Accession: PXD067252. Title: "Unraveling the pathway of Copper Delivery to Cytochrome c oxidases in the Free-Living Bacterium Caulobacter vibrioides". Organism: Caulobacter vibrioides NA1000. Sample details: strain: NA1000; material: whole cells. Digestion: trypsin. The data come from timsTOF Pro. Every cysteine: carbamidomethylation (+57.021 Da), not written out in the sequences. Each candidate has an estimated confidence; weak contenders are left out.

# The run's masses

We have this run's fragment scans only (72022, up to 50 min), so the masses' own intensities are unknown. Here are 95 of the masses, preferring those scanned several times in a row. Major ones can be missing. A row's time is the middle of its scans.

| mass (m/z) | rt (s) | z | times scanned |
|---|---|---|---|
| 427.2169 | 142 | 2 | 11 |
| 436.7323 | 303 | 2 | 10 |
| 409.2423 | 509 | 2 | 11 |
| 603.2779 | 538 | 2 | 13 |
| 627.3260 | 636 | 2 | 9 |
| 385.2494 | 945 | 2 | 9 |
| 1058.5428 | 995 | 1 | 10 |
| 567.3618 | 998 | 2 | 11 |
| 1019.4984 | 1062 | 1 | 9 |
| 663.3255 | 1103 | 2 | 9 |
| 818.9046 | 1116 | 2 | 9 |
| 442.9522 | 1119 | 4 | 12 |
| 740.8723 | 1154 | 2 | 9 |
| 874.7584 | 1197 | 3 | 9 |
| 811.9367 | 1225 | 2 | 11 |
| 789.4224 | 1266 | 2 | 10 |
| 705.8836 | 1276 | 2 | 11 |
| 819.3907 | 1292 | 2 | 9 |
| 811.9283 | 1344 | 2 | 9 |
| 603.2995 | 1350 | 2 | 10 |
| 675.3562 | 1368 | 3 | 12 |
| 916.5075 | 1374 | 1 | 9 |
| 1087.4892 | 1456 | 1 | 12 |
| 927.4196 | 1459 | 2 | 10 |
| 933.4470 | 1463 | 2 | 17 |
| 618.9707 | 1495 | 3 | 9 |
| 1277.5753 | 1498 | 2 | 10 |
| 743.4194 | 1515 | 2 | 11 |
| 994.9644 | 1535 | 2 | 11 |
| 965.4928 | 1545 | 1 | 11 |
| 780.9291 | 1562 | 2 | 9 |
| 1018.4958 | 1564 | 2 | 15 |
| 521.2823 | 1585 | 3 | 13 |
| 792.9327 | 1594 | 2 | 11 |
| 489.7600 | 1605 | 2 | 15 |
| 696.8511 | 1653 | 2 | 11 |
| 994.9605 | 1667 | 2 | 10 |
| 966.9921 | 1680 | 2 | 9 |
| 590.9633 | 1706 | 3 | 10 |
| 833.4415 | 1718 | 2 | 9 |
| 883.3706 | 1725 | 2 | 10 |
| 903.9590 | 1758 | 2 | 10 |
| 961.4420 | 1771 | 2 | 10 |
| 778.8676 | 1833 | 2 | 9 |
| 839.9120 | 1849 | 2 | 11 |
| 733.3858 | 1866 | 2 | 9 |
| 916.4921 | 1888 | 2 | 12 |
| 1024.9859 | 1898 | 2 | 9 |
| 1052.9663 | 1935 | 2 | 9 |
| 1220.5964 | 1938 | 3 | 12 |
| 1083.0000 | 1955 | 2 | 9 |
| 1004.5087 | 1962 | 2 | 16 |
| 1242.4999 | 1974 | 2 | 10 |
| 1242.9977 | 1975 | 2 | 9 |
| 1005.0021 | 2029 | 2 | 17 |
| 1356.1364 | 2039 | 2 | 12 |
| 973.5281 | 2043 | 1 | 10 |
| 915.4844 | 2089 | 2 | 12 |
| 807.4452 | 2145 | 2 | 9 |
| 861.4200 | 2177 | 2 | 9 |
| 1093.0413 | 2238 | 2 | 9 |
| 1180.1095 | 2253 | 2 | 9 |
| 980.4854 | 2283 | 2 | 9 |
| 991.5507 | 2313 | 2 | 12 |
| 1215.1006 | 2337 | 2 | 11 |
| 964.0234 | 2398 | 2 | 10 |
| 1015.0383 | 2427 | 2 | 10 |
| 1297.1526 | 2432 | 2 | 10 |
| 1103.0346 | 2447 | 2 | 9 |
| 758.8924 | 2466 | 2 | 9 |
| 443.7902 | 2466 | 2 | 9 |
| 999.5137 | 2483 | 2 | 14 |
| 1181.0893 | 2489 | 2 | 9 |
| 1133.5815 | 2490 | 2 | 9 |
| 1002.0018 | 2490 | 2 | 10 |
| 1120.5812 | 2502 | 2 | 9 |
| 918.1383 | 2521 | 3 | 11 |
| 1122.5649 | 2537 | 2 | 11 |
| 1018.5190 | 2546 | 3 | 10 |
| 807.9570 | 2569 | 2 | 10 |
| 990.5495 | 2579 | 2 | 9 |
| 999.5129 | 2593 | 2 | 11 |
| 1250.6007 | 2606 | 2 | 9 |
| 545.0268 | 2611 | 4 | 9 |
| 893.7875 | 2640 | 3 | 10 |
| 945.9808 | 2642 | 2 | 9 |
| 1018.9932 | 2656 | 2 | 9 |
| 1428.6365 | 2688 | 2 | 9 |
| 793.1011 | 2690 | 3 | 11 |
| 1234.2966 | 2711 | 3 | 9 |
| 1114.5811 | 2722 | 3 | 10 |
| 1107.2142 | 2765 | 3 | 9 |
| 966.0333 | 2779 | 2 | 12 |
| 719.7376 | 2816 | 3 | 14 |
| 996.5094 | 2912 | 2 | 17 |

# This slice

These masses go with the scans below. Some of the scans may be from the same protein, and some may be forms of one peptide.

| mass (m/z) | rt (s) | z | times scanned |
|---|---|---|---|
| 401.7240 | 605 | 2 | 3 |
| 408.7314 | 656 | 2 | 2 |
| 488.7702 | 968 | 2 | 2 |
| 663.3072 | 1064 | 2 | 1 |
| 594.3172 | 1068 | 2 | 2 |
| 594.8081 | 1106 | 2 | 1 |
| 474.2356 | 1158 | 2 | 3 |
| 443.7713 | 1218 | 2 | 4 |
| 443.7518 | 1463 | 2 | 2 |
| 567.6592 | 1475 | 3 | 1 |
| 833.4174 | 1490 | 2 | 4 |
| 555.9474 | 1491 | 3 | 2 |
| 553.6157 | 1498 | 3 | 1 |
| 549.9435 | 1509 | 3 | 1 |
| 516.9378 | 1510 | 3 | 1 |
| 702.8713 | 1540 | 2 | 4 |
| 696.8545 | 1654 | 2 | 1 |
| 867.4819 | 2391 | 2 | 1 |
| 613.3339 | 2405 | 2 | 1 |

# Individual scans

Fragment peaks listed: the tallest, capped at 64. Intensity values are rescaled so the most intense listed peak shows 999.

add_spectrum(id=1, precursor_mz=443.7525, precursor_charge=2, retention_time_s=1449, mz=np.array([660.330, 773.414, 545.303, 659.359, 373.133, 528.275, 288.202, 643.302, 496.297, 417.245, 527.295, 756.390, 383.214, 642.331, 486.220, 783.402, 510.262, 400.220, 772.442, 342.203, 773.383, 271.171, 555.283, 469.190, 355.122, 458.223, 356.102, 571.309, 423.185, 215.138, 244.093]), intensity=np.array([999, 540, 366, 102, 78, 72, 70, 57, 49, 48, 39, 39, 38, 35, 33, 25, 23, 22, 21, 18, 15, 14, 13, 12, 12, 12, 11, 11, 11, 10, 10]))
Peak annotations:
244.093 internal DQ
288.202 y2
342.203 b3
355.122 internal DQE-H2O
373.133 internal DQE
400.220 y3-NH3
417.245 y3
486.220 internal LDQE
527.295 y4-H2O
528.275 y4-NH3
545.303 y4
643.302 y5-NH3
660.330 y5
756.390 y6-NH3
773.414 y6
Top hit: ILDQEIR (99%)

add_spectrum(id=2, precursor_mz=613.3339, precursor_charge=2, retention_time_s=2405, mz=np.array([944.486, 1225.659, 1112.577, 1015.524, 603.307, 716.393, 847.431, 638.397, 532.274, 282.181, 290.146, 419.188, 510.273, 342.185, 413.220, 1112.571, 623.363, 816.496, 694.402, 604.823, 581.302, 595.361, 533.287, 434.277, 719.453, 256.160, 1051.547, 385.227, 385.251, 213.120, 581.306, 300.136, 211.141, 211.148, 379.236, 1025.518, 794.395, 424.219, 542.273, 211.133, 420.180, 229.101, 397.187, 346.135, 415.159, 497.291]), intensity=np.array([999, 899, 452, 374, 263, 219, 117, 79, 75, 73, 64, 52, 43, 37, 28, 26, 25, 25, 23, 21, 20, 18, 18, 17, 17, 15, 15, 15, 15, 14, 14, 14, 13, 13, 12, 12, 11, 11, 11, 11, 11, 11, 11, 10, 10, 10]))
Peak annotations:
211.141 b2
229.101 internal PM
282.181 b3
290.146 y2
300.136 internal APM
342.185 internal PML
379.236 b4
397.187 internal PAPM
413.220 internal APML
419.188 y3
424.219 y7(2+)
510.273 b5
532.274 y4
595.361 a6
603.307 y5
604.823 precursor-NH3(2+)
623.363 b6
694.402 b7
716.393 y6
847.431 y7
944.486 y8
1015.524 y9
1051.547 b10
1112.577 y10
1225.659 precursor
Top hit: LPAPMLAIEDR (99%)

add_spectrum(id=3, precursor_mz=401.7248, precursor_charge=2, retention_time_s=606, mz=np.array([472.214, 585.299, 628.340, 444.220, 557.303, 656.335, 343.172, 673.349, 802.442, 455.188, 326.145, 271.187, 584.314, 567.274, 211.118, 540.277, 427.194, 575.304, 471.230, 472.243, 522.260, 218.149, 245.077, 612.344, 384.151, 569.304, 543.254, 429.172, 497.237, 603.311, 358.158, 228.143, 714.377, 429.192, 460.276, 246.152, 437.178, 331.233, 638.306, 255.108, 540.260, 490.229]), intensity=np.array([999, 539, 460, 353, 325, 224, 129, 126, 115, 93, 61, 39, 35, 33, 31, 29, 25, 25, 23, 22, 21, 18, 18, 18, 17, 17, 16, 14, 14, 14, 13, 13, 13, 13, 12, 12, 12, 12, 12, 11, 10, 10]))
Peak annotations:
211.118 b2-NH3
218.149 y2
228.143 b2
245.077 internal DE
326.145 b3-NH3
331.233 y3
343.172 b3
358.158 internal DEL
444.220 a4
455.188 b4-NH3
460.276 y4
472.214 b4
557.303 a5
575.304 y5
585.299 b5
628.340 a6
656.335 b6
714.377 y6-NH3
802.442 precursor
Top hit: ARDELAK (99%)

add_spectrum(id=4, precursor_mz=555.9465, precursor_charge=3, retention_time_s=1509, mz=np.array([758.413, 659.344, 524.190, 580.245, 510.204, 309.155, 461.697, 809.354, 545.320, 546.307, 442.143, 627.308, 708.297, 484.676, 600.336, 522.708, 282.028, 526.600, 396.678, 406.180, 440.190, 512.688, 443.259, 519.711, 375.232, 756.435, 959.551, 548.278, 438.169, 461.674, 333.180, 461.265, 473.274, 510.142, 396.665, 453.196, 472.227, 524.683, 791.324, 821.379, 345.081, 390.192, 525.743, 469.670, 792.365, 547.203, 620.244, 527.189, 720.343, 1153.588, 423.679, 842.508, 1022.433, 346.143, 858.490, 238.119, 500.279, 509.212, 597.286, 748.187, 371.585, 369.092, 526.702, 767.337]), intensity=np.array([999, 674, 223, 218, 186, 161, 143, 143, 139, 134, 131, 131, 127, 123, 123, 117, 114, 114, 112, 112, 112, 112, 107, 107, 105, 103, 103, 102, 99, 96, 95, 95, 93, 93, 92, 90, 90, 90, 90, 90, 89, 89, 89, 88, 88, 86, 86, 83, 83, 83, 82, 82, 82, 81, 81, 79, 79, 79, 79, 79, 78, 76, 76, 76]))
Peak annotations:
346.143 b8-NH3(2+)
396.665 b9-NH3(2+)
509.212 b6
580.245 b7
597.286 b13(2+)
659.344 y6
708.297 b8
758.413 y7
809.354 b9
Top hit: GAAHDGAQTVVDANALR (90%)

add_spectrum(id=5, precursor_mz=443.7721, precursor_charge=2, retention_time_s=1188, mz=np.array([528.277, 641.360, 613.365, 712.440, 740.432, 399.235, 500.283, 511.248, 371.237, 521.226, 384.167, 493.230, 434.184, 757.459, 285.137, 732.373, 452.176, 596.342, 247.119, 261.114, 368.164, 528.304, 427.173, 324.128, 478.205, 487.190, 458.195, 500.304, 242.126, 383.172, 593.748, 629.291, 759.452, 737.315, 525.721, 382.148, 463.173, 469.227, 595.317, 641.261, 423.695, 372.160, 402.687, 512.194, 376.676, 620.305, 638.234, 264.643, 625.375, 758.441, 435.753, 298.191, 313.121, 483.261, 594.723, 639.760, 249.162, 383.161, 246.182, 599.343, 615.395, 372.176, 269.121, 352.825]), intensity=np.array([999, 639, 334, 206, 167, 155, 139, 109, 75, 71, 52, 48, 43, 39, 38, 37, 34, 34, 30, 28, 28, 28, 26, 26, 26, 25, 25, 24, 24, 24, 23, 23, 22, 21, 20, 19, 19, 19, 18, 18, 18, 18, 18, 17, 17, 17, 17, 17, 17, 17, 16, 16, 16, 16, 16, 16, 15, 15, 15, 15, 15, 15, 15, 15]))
Peak annotations:
246.182 y2
264.643 b4(2+)
269.121 b2-NH3
371.237 a3
372.176 internal EIE
399.235 b3
500.283 a4
511.248 b4-NH3
528.277 b4
613.365 a5
641.360 b5
712.440 a6
740.432 b6
Top hit: REIEIVK (60%)

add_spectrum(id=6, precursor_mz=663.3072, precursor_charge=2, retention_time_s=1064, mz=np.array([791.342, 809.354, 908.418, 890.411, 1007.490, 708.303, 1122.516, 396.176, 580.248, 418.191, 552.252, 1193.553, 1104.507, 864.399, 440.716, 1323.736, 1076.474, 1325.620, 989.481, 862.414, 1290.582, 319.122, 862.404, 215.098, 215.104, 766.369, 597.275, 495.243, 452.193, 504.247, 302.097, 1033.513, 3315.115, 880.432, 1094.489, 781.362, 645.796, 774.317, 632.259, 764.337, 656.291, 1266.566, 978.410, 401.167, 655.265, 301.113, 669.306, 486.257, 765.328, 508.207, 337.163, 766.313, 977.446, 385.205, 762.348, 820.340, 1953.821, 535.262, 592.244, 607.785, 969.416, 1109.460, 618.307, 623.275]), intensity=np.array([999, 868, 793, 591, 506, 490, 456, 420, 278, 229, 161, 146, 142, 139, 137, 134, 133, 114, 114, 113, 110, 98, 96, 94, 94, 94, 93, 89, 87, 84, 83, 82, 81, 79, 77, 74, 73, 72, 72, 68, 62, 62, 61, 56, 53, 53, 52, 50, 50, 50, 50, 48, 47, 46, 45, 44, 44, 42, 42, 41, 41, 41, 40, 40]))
Compared with scan 4, this peptide measures about 340.22 Da lighter. Shared peaks include scan 4's b7, b8, b9 and b13(2+). Moved by the same mass: scan 4's y6 to 319.122 (y3 here), y7 to 418.191 (y4 here).
Peak annotations:
215.104 internal VD
301.113 y3-H2O
302.097 y3-NH3
319.122 y3
337.163 b4
385.205 internal VVDA
396.176 b9-H2O(2+)
401.167 y4-NH3
418.191 y4
452.193 b5
495.243 b11-H2O(2+)
504.247 b11(2+)
552.252 a7
580.248 b7
597.275 b13(2+)
618.307 y6
708.303 b8
781.362 a9
791.342 b9-H2O
809.354 b9
890.411 b10-H2O
908.418 b10
989.481 b11-H2O
1007.490 b11
1104.507 b12-H2O
1122.516 b12
1193.553 b13
Top hit: GAAHDGAQTVVDAN (99%)

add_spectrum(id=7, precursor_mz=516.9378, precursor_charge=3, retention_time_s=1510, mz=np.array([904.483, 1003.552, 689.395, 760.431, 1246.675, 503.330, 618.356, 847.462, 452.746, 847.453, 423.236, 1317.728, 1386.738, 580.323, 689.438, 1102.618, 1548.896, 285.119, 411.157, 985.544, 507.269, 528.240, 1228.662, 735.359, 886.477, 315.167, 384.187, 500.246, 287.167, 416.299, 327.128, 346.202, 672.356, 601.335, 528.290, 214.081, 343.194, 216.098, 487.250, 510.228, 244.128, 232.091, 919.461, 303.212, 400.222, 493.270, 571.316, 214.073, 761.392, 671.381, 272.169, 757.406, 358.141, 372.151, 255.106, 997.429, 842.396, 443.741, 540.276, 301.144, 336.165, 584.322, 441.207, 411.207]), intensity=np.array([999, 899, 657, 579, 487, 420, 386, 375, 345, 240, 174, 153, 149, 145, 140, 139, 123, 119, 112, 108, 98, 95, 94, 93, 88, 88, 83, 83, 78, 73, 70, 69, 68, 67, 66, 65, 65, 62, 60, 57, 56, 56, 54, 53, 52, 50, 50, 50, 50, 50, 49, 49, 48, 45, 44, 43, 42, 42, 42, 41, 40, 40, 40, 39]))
Peak annotations:
214.081 b3-H2O
216.098 internal GSA
232.091 b3
244.128 internal SGV
285.119 b4-H2O
303.212 y2
315.167 internal ASGV
343.194 internal SGVV
372.151 b5-H2O
416.299 y3
443.741 y9-H2O(2+)
452.746 y9(2+)
493.270 y10-H2O(2+)
503.330 y4
528.240 b7-H2O
571.316 y12-H2O(2+)
580.323 y12(2+)
601.335 y5-NH3
618.356 y5
671.381 y6-H2O
689.395 y6
760.431 y7
842.396 b11-H2O
847.462 y8
886.477 y9-H2O
904.483 y9
985.544 y10-H2O
1003.552 y10
1102.618 y11
1228.662 y13-H2O
1246.675 y13
1386.738 y15-H2O
Top hit: SGSASGVVGSAADSLKR (99%)

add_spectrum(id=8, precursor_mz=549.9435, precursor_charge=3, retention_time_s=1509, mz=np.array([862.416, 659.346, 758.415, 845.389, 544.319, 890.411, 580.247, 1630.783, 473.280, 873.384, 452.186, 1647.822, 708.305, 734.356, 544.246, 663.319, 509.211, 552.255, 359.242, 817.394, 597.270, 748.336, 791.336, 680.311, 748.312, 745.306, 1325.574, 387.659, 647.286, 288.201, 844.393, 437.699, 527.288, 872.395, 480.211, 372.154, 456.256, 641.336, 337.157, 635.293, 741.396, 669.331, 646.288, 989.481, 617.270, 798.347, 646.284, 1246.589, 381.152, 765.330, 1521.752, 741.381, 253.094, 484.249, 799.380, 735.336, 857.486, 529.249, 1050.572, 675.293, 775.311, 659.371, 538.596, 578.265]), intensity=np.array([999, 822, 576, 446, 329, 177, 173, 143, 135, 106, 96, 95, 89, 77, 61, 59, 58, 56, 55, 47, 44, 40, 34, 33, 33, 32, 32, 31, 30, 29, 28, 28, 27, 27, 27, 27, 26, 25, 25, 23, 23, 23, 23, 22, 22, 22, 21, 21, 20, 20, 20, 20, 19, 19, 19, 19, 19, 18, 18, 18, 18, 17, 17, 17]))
Compared with scan 4, this peptide measures about 18.01 Da lighter. Recurring here: that scan's b6, b7, b8, y6 and y7. Moved by the same mass: scan 4's b9 to 791.336.
Peak annotations:
253.094 internal HD
288.201 y2
337.157 b4
359.242 y3
372.154 internal DGAQ
381.152 internal AHDG
387.659 b9-NH3(2+)
452.186 b5
456.256 y4-NH3
473.280 y4
509.211 b6
527.288 y5-NH3
544.246 b12-NH3(2+)
544.319 y5
552.255 a7
580.247 b7
641.336 y6-H2O
659.346 y6
680.311 a8
708.305 b8
741.396 y7-NH3
758.415 y7
791.336 b9
857.486 y8
862.416 a10
872.395 b10-H2O
873.384 b10-NH3
890.411 b10
989.481 b11
1050.572 y10-H2O
1647.822 precursor
Top hit: GAAHDGAQT[-18.0106]VVDANALR (90%)

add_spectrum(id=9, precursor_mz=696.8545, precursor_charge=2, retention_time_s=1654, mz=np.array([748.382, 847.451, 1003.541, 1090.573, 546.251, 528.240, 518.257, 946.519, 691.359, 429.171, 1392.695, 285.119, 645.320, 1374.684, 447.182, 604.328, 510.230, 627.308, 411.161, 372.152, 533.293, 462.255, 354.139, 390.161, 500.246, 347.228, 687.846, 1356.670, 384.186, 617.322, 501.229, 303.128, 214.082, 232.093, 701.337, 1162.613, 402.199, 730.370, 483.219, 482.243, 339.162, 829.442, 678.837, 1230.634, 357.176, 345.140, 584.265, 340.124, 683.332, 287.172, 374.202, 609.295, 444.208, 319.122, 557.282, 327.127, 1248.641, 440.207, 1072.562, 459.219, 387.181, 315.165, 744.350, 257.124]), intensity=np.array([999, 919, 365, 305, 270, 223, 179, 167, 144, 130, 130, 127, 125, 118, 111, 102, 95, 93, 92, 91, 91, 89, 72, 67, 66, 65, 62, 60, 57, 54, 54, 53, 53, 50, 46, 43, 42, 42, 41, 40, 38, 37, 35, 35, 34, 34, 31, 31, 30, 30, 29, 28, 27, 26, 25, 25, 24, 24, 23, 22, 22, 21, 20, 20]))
Against scan 7, this peptide measures about 156.10 Da lighter. Shared peaks include scan 7's b3. Moved by the same mass: scan 7's y4 to 347.228 (y3 here), y5 to 462.255 (y4 here), y6 to 533.293 (y5 here), y7 to 604.328 (y6 here), y8 to 691.359 (y7 here).
Peak annotations:
214.082 b3-H2O
232.093 b3
285.119 b4-H2O
303.128 b4
315.165 internal ASGV
345.140 internal SAAD
347.228 y3
372.152 b5-H2O
390.161 b5
429.171 b6-H2O
447.182 b6
462.255 y4
518.257 a7
528.240 b7-H2O
533.293 y5
546.251 b7
604.328 y6
617.322 a8
627.308 b8-H2O
645.320 b8
687.846 precursor-H2O(2+)
691.359 y7
730.370 y8-H2O
748.382 y8
829.442 y9-H2O
847.451 y9
946.519 y10
1003.541 y11
1072.562 y12-H2O
1090.573 y12
1230.634 y14-H2O
1248.641 y14
1392.695 precursor
Top hit: SGSASGVVGSAADSLK (99%)

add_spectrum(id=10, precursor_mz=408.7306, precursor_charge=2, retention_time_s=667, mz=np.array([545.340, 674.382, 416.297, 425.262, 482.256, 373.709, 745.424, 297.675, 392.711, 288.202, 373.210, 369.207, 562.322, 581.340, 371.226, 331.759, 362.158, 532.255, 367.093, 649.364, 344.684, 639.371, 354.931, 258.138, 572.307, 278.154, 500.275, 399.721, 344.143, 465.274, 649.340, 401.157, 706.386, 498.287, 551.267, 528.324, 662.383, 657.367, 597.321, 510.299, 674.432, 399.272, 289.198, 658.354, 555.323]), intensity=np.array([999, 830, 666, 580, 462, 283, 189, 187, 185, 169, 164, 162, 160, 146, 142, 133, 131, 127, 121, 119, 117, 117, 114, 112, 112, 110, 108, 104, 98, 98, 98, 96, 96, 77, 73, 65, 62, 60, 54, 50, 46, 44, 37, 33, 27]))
Peak annotations:
288.202 y2
371.226 internal EKL
373.210 y6(2+)
399.272 y3-NH3
416.297 y3
545.340 y4
674.382 y5
745.424 y6
Top hit: AAEEKLR (95%)

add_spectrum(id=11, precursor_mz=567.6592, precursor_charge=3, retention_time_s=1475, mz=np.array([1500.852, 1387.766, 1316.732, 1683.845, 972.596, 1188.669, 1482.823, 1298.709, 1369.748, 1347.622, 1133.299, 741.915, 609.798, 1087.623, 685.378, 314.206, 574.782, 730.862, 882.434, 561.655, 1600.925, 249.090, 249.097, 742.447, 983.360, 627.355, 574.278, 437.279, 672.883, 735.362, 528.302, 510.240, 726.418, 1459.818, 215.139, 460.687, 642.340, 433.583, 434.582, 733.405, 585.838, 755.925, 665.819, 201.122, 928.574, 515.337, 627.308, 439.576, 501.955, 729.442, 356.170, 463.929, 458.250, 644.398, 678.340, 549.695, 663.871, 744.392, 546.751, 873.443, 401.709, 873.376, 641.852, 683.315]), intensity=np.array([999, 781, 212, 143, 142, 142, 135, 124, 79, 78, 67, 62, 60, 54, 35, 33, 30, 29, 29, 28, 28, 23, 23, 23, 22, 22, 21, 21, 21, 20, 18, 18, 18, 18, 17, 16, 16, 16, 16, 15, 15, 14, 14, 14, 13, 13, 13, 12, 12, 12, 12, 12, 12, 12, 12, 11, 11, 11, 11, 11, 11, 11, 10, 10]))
Peak annotations:
201.122 b2
314.206 b3
515.337 y4
561.655 precursor-H2O(3+)
585.838 y10-H2O(2+)
627.355 y5-NH3
685.378 y12-H2O(2+)
726.418 y6-NH3
741.915 y13-H2O(2+)
972.596 y8
1087.623 y9
1188.669 y10
1298.709 y11-H2O
1316.732 y11
1369.748 y12-H2O
1387.766 y12
1482.823 y13-H2O
1500.852 y13
Top hit: TVIAQTDTKVEALRR (99%)
Probable second peptide in the scan: QLLEAGAHFGHQTHR [z=3] - y5 678.340, y6 735.362, y7 882.434, y12 1347.622

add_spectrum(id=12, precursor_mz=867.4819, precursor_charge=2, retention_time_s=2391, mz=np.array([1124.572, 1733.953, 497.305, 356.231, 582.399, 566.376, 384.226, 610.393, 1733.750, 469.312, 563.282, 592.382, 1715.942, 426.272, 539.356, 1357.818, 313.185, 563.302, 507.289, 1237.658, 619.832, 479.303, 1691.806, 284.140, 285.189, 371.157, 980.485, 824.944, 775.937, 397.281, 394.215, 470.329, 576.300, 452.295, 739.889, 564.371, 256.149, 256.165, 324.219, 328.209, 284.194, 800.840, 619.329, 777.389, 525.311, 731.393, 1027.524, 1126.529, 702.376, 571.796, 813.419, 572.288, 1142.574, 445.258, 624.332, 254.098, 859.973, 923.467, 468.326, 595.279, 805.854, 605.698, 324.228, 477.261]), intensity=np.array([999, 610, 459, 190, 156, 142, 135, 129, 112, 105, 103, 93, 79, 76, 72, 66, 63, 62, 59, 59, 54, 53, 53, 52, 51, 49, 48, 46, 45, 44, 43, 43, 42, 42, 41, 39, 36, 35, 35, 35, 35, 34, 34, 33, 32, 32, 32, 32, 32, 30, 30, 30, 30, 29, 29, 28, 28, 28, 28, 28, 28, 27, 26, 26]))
Peak annotations:
256.165 b3
284.194 internal GIL
313.185 internal AAGI
324.228 internal ILP
356.231 a5
384.226 b5
469.312 a6
479.303 b6-H2O
497.305 b6
582.399 a7
592.382 b7-H2O
610.393 b7
619.329 y13(2+)
702.376 y6
731.393 y16-NH3(2+)
739.889 y16(2+)
813.419 y8-NH3
1027.524 y11
1124.572 y12
1237.658 y13
1733.953 precursor
Top hit: LAAAGILPGAS[-18.0106]GAEDVLAR (35%)

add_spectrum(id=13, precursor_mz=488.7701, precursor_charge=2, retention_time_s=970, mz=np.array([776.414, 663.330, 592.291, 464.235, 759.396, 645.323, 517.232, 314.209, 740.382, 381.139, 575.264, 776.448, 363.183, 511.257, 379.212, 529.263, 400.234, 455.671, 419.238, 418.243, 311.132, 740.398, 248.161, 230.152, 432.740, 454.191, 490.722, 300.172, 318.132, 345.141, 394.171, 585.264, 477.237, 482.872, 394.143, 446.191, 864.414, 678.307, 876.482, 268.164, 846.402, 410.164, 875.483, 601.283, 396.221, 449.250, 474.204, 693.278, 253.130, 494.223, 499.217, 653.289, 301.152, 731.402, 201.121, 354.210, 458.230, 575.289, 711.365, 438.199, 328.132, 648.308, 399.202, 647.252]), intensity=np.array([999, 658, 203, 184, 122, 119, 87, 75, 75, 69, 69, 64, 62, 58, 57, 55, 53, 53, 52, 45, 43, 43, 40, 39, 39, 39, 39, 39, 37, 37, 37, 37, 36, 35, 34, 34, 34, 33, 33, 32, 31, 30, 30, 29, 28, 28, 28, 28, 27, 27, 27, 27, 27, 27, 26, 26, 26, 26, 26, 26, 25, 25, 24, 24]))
Compared with scan 11, the neutral mass is about 724.43 Da lighter. The peaks in common include scan 11's b2 and b3. Shifted by that mass: that scan's y8 to 248.161 (y2 here), y9 to 363.183 (y3 here), y10 to 464.235 (y4 here), y11 to 592.291 (y5 here), y12 to 663.330 (y6 here).
Peak annotations:
201.121 b2
230.152 y2-H2O
248.161 y2
301.152 internal AQT
314.209 b3
318.132 internal TDT
345.141 internal QTD
363.183 y3
446.191 internal QTDT
464.235 y4
575.264 y5-NH3
592.291 y5
645.323 y6-H2O
663.330 y6
711.365 b7-H2O
759.396 y7-NH3
776.414 y7
875.483 y8
876.482 y8 M+1
Top hit: TVIAQTDTK (99%)

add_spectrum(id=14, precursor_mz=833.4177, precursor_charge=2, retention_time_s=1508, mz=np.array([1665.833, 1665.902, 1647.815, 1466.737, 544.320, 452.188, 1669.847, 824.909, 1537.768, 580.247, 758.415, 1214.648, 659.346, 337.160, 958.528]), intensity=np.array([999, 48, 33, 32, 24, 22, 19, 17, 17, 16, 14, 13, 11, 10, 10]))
Same neutral mass as scan 4, at another charge and at about the same time. Recurring here: that scan's b7, y6 and y7.
Peak annotations:
337.160 b4
452.188 b5
544.320 y5
580.247 b7
659.346 y6
758.415 y7
824.909 precursor-NH3(2+)
958.528 y9
1214.648 y12
1466.737 y14
1537.768 y15
1665.833 precursor
Top hit: GAAHDGAQTVVDANALR (90%)

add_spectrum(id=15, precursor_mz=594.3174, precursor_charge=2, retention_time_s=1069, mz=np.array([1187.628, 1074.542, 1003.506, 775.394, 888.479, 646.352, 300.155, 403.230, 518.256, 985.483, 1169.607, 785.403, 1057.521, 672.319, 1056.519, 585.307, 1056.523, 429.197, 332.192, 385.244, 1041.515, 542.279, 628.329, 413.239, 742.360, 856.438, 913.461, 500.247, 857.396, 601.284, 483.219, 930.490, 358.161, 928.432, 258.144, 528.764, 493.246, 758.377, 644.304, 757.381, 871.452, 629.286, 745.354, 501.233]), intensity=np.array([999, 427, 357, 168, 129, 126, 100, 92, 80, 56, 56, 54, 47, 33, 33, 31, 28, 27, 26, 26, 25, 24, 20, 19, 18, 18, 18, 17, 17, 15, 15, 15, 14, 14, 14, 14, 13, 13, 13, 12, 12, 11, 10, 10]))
Peak annotations:
258.144 y2-NH3
300.155 b3
332.192 y3
358.161 internal DLE
385.244 a4
403.230 y4
413.239 b4
429.197 internal ADLE
493.246 y9-H2O(2+)
500.247 y5-H2O
501.233 y5-NH3
518.256 y5
528.764 y10-H2O(2+)
542.279 b5
585.307 precursor-H2O(2+)
646.352 y6
757.381 y7-H2O
775.394 y7
785.403 b7
856.438 b8
871.452 y8-NH3
888.479 y8
913.461 b9
1003.506 y9
1041.515 b10
1056.523 y10-H2O
1057.521 y10-NH3
1074.542 y10
1187.628 precursor
Top hit: IADLEKDAGQK (99%)

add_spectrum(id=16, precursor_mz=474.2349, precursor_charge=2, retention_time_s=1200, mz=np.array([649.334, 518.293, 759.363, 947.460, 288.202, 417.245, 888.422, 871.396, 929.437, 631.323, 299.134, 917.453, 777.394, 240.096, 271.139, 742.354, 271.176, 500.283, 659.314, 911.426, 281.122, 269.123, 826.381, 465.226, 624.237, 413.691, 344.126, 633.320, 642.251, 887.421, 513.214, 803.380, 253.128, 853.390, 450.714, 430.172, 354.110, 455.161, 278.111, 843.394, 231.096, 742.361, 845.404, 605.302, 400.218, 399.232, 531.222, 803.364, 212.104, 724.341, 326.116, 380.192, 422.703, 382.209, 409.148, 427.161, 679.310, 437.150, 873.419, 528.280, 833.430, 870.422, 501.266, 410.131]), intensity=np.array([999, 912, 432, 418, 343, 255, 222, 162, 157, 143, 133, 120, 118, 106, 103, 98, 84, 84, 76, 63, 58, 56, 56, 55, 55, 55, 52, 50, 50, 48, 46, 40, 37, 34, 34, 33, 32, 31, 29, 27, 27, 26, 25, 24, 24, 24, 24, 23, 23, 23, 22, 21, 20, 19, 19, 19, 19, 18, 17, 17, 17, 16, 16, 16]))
Peak annotations:
212.104 internal T[-18.0106]Q
231.096 internal TE
271.139 a3
271.176 y2-NH3
281.122 b3-H2O
288.202 y2
299.134 b3
380.192 y6-H2O(2+)
399.232 y3-H2O
400.218 y3-NH3
417.245 y3
430.172 b4
465.226 precursor-H2O(2+)
500.283 y4-H2O
501.266 y4-NH3
513.214 b5-H2O
518.293 y4
531.222 b5
631.323 y5-H2O
642.251 b6-H2O
649.334 y5
777.394 y6
843.394 y7-NH3
947.460 precursor
Top hit: ST[-18.0106]QMTELR (65%); else S[-18.0106]TQMTELR (25%)
The doubt is over which residue is modified.

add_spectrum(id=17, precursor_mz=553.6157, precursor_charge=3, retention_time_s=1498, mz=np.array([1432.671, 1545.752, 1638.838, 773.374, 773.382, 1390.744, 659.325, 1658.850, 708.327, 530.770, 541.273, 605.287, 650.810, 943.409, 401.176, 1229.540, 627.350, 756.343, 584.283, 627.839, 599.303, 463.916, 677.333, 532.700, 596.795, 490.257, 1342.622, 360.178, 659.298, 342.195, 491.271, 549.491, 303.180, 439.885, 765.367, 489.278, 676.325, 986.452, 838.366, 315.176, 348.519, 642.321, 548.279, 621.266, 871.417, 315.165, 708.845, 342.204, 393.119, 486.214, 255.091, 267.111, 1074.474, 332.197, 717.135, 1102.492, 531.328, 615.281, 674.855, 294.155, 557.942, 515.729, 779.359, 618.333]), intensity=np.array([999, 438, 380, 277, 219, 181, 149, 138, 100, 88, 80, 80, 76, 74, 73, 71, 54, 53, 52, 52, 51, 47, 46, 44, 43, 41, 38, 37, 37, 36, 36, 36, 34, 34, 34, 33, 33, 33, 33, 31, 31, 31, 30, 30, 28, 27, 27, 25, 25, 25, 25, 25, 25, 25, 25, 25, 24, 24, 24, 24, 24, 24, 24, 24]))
Relative to scan 1, this peptide measures about 772.33 Da heavier. Shared peaks include scan 1's b3. Shifted by that mass: scan 1's y5 to 1432.671 (y13 here), y6 to 1545.752 (y14 here).
Peak annotations:
315.165 y3-NH3
332.197 y3
342.204 b3
439.885 y12(3+)
490.257 y5
530.770 y10(2+)
599.303 b5
605.287 y6
650.810 y12-NH3(2+)
659.298 y7-NH3
659.325 y12(2+)
676.325 y7
708.327 y13-NH3(2+)
773.382 y14(2+)
1432.671 y13
1545.752 y14
Top hit: ILDQEIRDADSAQGK (99%)

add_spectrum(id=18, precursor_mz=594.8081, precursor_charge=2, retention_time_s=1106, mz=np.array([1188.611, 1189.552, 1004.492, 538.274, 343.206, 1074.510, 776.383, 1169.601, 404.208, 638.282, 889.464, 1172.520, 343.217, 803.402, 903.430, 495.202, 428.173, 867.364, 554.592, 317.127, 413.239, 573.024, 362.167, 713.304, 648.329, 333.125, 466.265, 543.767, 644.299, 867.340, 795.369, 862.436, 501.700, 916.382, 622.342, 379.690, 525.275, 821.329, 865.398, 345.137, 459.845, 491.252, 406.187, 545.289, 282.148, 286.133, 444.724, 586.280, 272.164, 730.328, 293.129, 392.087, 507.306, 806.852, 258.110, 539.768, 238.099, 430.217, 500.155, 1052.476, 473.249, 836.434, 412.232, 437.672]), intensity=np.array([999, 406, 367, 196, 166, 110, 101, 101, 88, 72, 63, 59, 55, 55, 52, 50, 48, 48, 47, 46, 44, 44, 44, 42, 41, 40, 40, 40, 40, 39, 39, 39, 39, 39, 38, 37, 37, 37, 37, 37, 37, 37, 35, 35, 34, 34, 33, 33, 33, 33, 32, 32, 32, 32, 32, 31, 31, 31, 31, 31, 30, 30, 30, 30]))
Peak annotations: none made
Top hit: no peptide assigned

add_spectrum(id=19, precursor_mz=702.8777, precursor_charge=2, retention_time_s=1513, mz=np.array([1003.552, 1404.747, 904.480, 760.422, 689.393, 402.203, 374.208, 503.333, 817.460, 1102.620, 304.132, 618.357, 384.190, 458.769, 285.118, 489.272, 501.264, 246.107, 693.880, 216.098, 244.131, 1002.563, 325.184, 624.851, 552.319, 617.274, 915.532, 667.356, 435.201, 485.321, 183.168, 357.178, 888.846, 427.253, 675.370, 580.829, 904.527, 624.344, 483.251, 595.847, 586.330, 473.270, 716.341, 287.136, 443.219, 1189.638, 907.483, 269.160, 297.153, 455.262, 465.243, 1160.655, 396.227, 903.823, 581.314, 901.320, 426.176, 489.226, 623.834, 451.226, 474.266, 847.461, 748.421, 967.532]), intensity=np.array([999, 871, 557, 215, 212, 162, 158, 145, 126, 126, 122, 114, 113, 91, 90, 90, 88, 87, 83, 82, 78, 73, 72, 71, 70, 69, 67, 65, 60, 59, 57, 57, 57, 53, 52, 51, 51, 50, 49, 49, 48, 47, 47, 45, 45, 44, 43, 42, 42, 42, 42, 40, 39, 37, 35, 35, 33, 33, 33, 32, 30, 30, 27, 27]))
Against scan 7, the neutral mass is about 144.05 Da lighter. Recurring here: that scan's y4, y5, y6, y7, y8, y9, y10 and y11.
Peak annotations:
216.098 internal ASG
244.131 internal SGV
246.107 b3
285.118 b4-H2O
287.136 internal GSAA
384.190 b5-H2O
402.203 b5
473.270 a6
483.251 b6-H2O
485.321 y4-H2O
501.264 b6
503.333 y4
618.357 y5
623.834 y13(2+)
689.393 y6
693.880 precursor-H2O(2+)
760.422 y7
847.461 y8
904.480 y9
1003.552 y10
1102.620 y11
1404.747 precursor
Top hit: SASGVVGSAADSLKR (99%)

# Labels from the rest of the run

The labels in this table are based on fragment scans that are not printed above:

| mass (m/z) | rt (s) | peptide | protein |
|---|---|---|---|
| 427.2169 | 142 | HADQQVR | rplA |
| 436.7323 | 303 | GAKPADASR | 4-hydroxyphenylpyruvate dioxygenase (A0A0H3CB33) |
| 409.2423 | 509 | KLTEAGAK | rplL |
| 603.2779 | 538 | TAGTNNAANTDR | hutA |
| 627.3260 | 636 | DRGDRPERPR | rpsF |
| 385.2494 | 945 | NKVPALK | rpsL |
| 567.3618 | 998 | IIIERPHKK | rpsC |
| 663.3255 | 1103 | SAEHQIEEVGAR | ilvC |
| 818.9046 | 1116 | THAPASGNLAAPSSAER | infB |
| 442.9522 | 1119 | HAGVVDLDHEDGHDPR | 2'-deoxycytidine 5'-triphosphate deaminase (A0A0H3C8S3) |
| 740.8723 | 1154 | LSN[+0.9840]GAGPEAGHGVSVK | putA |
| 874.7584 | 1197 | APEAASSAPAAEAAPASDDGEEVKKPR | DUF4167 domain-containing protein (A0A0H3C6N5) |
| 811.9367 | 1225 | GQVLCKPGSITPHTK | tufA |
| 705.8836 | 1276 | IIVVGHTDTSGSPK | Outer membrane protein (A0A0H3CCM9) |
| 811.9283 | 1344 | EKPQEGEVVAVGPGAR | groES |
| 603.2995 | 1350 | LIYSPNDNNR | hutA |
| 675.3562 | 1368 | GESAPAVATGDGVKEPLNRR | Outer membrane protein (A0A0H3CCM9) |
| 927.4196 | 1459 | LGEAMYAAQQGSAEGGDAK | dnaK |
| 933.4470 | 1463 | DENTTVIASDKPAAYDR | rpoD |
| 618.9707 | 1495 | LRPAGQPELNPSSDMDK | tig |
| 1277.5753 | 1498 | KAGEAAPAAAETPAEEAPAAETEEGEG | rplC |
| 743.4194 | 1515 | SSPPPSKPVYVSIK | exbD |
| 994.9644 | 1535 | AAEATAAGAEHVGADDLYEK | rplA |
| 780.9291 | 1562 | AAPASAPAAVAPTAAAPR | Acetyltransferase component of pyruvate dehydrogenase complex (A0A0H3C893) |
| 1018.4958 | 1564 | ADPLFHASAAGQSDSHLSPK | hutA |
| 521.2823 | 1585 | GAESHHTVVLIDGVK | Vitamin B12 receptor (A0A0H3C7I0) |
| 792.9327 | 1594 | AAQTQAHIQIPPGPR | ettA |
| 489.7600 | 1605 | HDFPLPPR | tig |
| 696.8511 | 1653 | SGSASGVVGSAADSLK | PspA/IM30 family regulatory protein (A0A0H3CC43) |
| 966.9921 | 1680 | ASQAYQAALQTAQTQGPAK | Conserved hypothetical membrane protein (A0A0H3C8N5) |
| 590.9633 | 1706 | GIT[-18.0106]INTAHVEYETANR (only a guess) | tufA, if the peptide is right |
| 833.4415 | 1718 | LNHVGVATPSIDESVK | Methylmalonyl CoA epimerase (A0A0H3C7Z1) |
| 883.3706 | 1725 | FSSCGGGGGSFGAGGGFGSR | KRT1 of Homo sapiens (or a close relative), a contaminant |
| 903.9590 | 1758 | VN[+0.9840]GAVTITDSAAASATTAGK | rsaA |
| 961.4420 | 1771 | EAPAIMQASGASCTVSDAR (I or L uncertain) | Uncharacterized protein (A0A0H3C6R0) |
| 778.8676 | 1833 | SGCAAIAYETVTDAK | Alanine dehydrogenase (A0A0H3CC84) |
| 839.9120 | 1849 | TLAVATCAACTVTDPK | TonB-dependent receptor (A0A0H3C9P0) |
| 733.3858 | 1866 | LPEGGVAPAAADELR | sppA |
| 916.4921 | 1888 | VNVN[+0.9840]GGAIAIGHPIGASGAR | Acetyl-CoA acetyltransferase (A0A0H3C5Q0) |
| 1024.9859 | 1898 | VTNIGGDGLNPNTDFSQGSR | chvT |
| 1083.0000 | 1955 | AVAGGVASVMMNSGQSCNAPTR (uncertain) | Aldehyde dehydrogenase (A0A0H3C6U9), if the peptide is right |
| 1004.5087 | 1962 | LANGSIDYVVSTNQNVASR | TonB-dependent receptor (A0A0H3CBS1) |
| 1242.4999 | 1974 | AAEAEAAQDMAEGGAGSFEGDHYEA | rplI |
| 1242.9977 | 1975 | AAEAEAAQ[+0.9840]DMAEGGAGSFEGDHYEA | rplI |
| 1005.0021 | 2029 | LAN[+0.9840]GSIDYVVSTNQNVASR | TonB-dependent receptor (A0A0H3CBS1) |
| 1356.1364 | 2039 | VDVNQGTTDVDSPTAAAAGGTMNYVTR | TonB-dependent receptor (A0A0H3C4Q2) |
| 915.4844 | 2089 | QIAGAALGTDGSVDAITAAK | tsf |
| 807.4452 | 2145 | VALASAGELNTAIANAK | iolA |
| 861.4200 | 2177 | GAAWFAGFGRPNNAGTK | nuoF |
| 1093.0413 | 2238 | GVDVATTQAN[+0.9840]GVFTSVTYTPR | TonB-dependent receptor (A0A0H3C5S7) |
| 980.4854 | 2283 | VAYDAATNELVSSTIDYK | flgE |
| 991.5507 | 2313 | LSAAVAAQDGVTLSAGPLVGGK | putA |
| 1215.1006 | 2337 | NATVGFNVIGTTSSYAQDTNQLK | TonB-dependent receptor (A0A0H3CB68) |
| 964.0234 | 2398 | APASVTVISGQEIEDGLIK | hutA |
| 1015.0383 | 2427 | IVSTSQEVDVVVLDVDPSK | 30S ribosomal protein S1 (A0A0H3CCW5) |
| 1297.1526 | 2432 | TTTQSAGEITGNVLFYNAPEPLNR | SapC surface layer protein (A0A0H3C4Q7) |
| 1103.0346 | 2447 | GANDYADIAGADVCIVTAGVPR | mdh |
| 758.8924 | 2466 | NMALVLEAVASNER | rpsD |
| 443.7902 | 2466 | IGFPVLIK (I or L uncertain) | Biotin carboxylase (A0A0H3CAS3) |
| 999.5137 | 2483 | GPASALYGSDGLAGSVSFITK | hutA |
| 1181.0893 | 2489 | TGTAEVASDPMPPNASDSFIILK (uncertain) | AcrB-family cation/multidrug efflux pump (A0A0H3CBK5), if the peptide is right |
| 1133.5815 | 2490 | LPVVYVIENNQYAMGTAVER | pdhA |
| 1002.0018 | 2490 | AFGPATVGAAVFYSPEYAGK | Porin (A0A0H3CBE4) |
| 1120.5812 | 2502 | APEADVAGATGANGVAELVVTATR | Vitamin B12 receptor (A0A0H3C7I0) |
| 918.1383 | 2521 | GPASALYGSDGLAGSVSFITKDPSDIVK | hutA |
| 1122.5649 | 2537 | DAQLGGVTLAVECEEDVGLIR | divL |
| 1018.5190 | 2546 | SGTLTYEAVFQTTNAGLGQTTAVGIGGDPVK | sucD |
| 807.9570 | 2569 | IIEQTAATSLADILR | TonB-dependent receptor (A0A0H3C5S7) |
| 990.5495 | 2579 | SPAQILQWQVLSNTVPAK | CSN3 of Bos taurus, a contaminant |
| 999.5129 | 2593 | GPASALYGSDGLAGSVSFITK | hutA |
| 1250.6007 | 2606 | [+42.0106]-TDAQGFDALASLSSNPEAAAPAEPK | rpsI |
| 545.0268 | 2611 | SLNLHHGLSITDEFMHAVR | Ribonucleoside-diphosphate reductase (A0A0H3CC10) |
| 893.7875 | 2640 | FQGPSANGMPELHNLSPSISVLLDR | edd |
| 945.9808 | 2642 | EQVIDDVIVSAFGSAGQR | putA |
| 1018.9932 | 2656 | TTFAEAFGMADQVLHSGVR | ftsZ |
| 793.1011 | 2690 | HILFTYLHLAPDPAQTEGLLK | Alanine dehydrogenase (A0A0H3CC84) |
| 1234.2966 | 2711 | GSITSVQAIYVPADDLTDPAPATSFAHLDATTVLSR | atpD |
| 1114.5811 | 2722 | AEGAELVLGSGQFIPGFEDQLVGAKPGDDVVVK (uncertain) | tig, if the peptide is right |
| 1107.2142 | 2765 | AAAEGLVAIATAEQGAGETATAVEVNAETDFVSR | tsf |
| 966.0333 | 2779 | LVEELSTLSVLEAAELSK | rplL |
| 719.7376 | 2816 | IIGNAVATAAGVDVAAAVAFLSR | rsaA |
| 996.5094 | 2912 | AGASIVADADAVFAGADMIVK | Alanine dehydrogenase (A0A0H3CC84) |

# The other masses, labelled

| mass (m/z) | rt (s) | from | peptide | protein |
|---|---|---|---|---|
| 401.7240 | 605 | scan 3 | ARDELAK | PspA/IM30 family regulatory protein (A0A0H3CC43) |
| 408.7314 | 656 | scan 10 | AAEEKLR | PspA/IM30 family regulatory protein (A0A0H3CC43) |
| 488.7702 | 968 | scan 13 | TVIAQTDTK | PspA/IM30 family regulatory protein (A0A0H3CC43) |
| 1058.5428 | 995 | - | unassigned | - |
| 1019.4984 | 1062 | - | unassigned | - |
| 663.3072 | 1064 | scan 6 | GAAHDGAQTVVDAN | PspA/IM30 family regulatory protein (A0A0H3CC43) |
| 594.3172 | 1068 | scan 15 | IADLEKDAGQK | PspA/IM30 family regulatory protein (A0A0H3CC43) |
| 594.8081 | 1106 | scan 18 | unassigned | - |
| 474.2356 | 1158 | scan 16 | ST[-18.0106]QMTELR (site uncertain) | PspA/IM30 family regulatory protein (A0A0H3CC43) |
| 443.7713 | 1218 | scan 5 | REIEIVK (uncertain) | PspA/IM30 family regulatory protein (A0A0H3CC43), if the peptide is right |
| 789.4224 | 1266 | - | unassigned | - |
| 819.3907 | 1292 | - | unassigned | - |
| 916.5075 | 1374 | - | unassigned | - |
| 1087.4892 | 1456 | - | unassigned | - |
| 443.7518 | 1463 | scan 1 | ILDQEIR | PspA/IM30 family regulatory protein (A0A0H3CC43) |
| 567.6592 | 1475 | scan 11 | TVIAQTDTKVEALRR | PspA/IM30 family regulatory protein (A0A0H3CC43) |
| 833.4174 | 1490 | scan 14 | GAAHDGAQTVVDANALR | PspA/IM30 family regulatory protein (A0A0H3CC43) |
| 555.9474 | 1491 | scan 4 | GAAHDGAQTVVDANALR | PspA/IM30 family regulatory protein (A0A0H3CC43) |
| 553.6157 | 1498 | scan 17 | ILDQEIRDADSAQGK | PspA/IM30 family regulatory protein (A0A0H3CC43) |
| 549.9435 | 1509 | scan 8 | GAAHDGAQT[-18.0106]VVDANALR | PspA/IM30 family regulatory protein (A0A0H3CC43) |
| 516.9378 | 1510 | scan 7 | SGSASGVVGSAADSLKR | PspA/IM30 family regulatory protein (A0A0H3CC43) |
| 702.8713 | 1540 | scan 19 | SASGVVGSAADSLKR | PspA/IM30 family regulatory protein (A0A0H3CC43) |
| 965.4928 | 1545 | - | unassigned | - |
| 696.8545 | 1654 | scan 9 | SGSASGVVGSAADSLK | PspA/IM30 family regulatory protein (A0A0H3CC43) |
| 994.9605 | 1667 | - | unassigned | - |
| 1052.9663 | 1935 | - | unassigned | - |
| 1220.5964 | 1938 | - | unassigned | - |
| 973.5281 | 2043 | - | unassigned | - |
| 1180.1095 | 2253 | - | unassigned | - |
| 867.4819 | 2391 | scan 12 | LAAAGILPGAS[-18.0106]GAEDVLAR (only a guess) | PspA/IM30 family regulatory protein (A0A0H3CC43), if the peptide is right |
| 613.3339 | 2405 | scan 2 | LPAPMLAIEDR | PspA/IM30 family regulatory protein (A0A0H3CC43) |
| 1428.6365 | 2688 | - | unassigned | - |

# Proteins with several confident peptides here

- Scans 1, 2, 3, 4, 6, 7, 8, 9, 10, 11, 13, 14, 15, 16, 17 and 19: 14 peptides of PspA/IM30 family regulatory protein (CCNA_02447, A0A0H3CC43). These scans cover residues 13-51, 96-136, 158-174 and 232-242 of its 252 residues. Scans 5 and 12 may belong here too.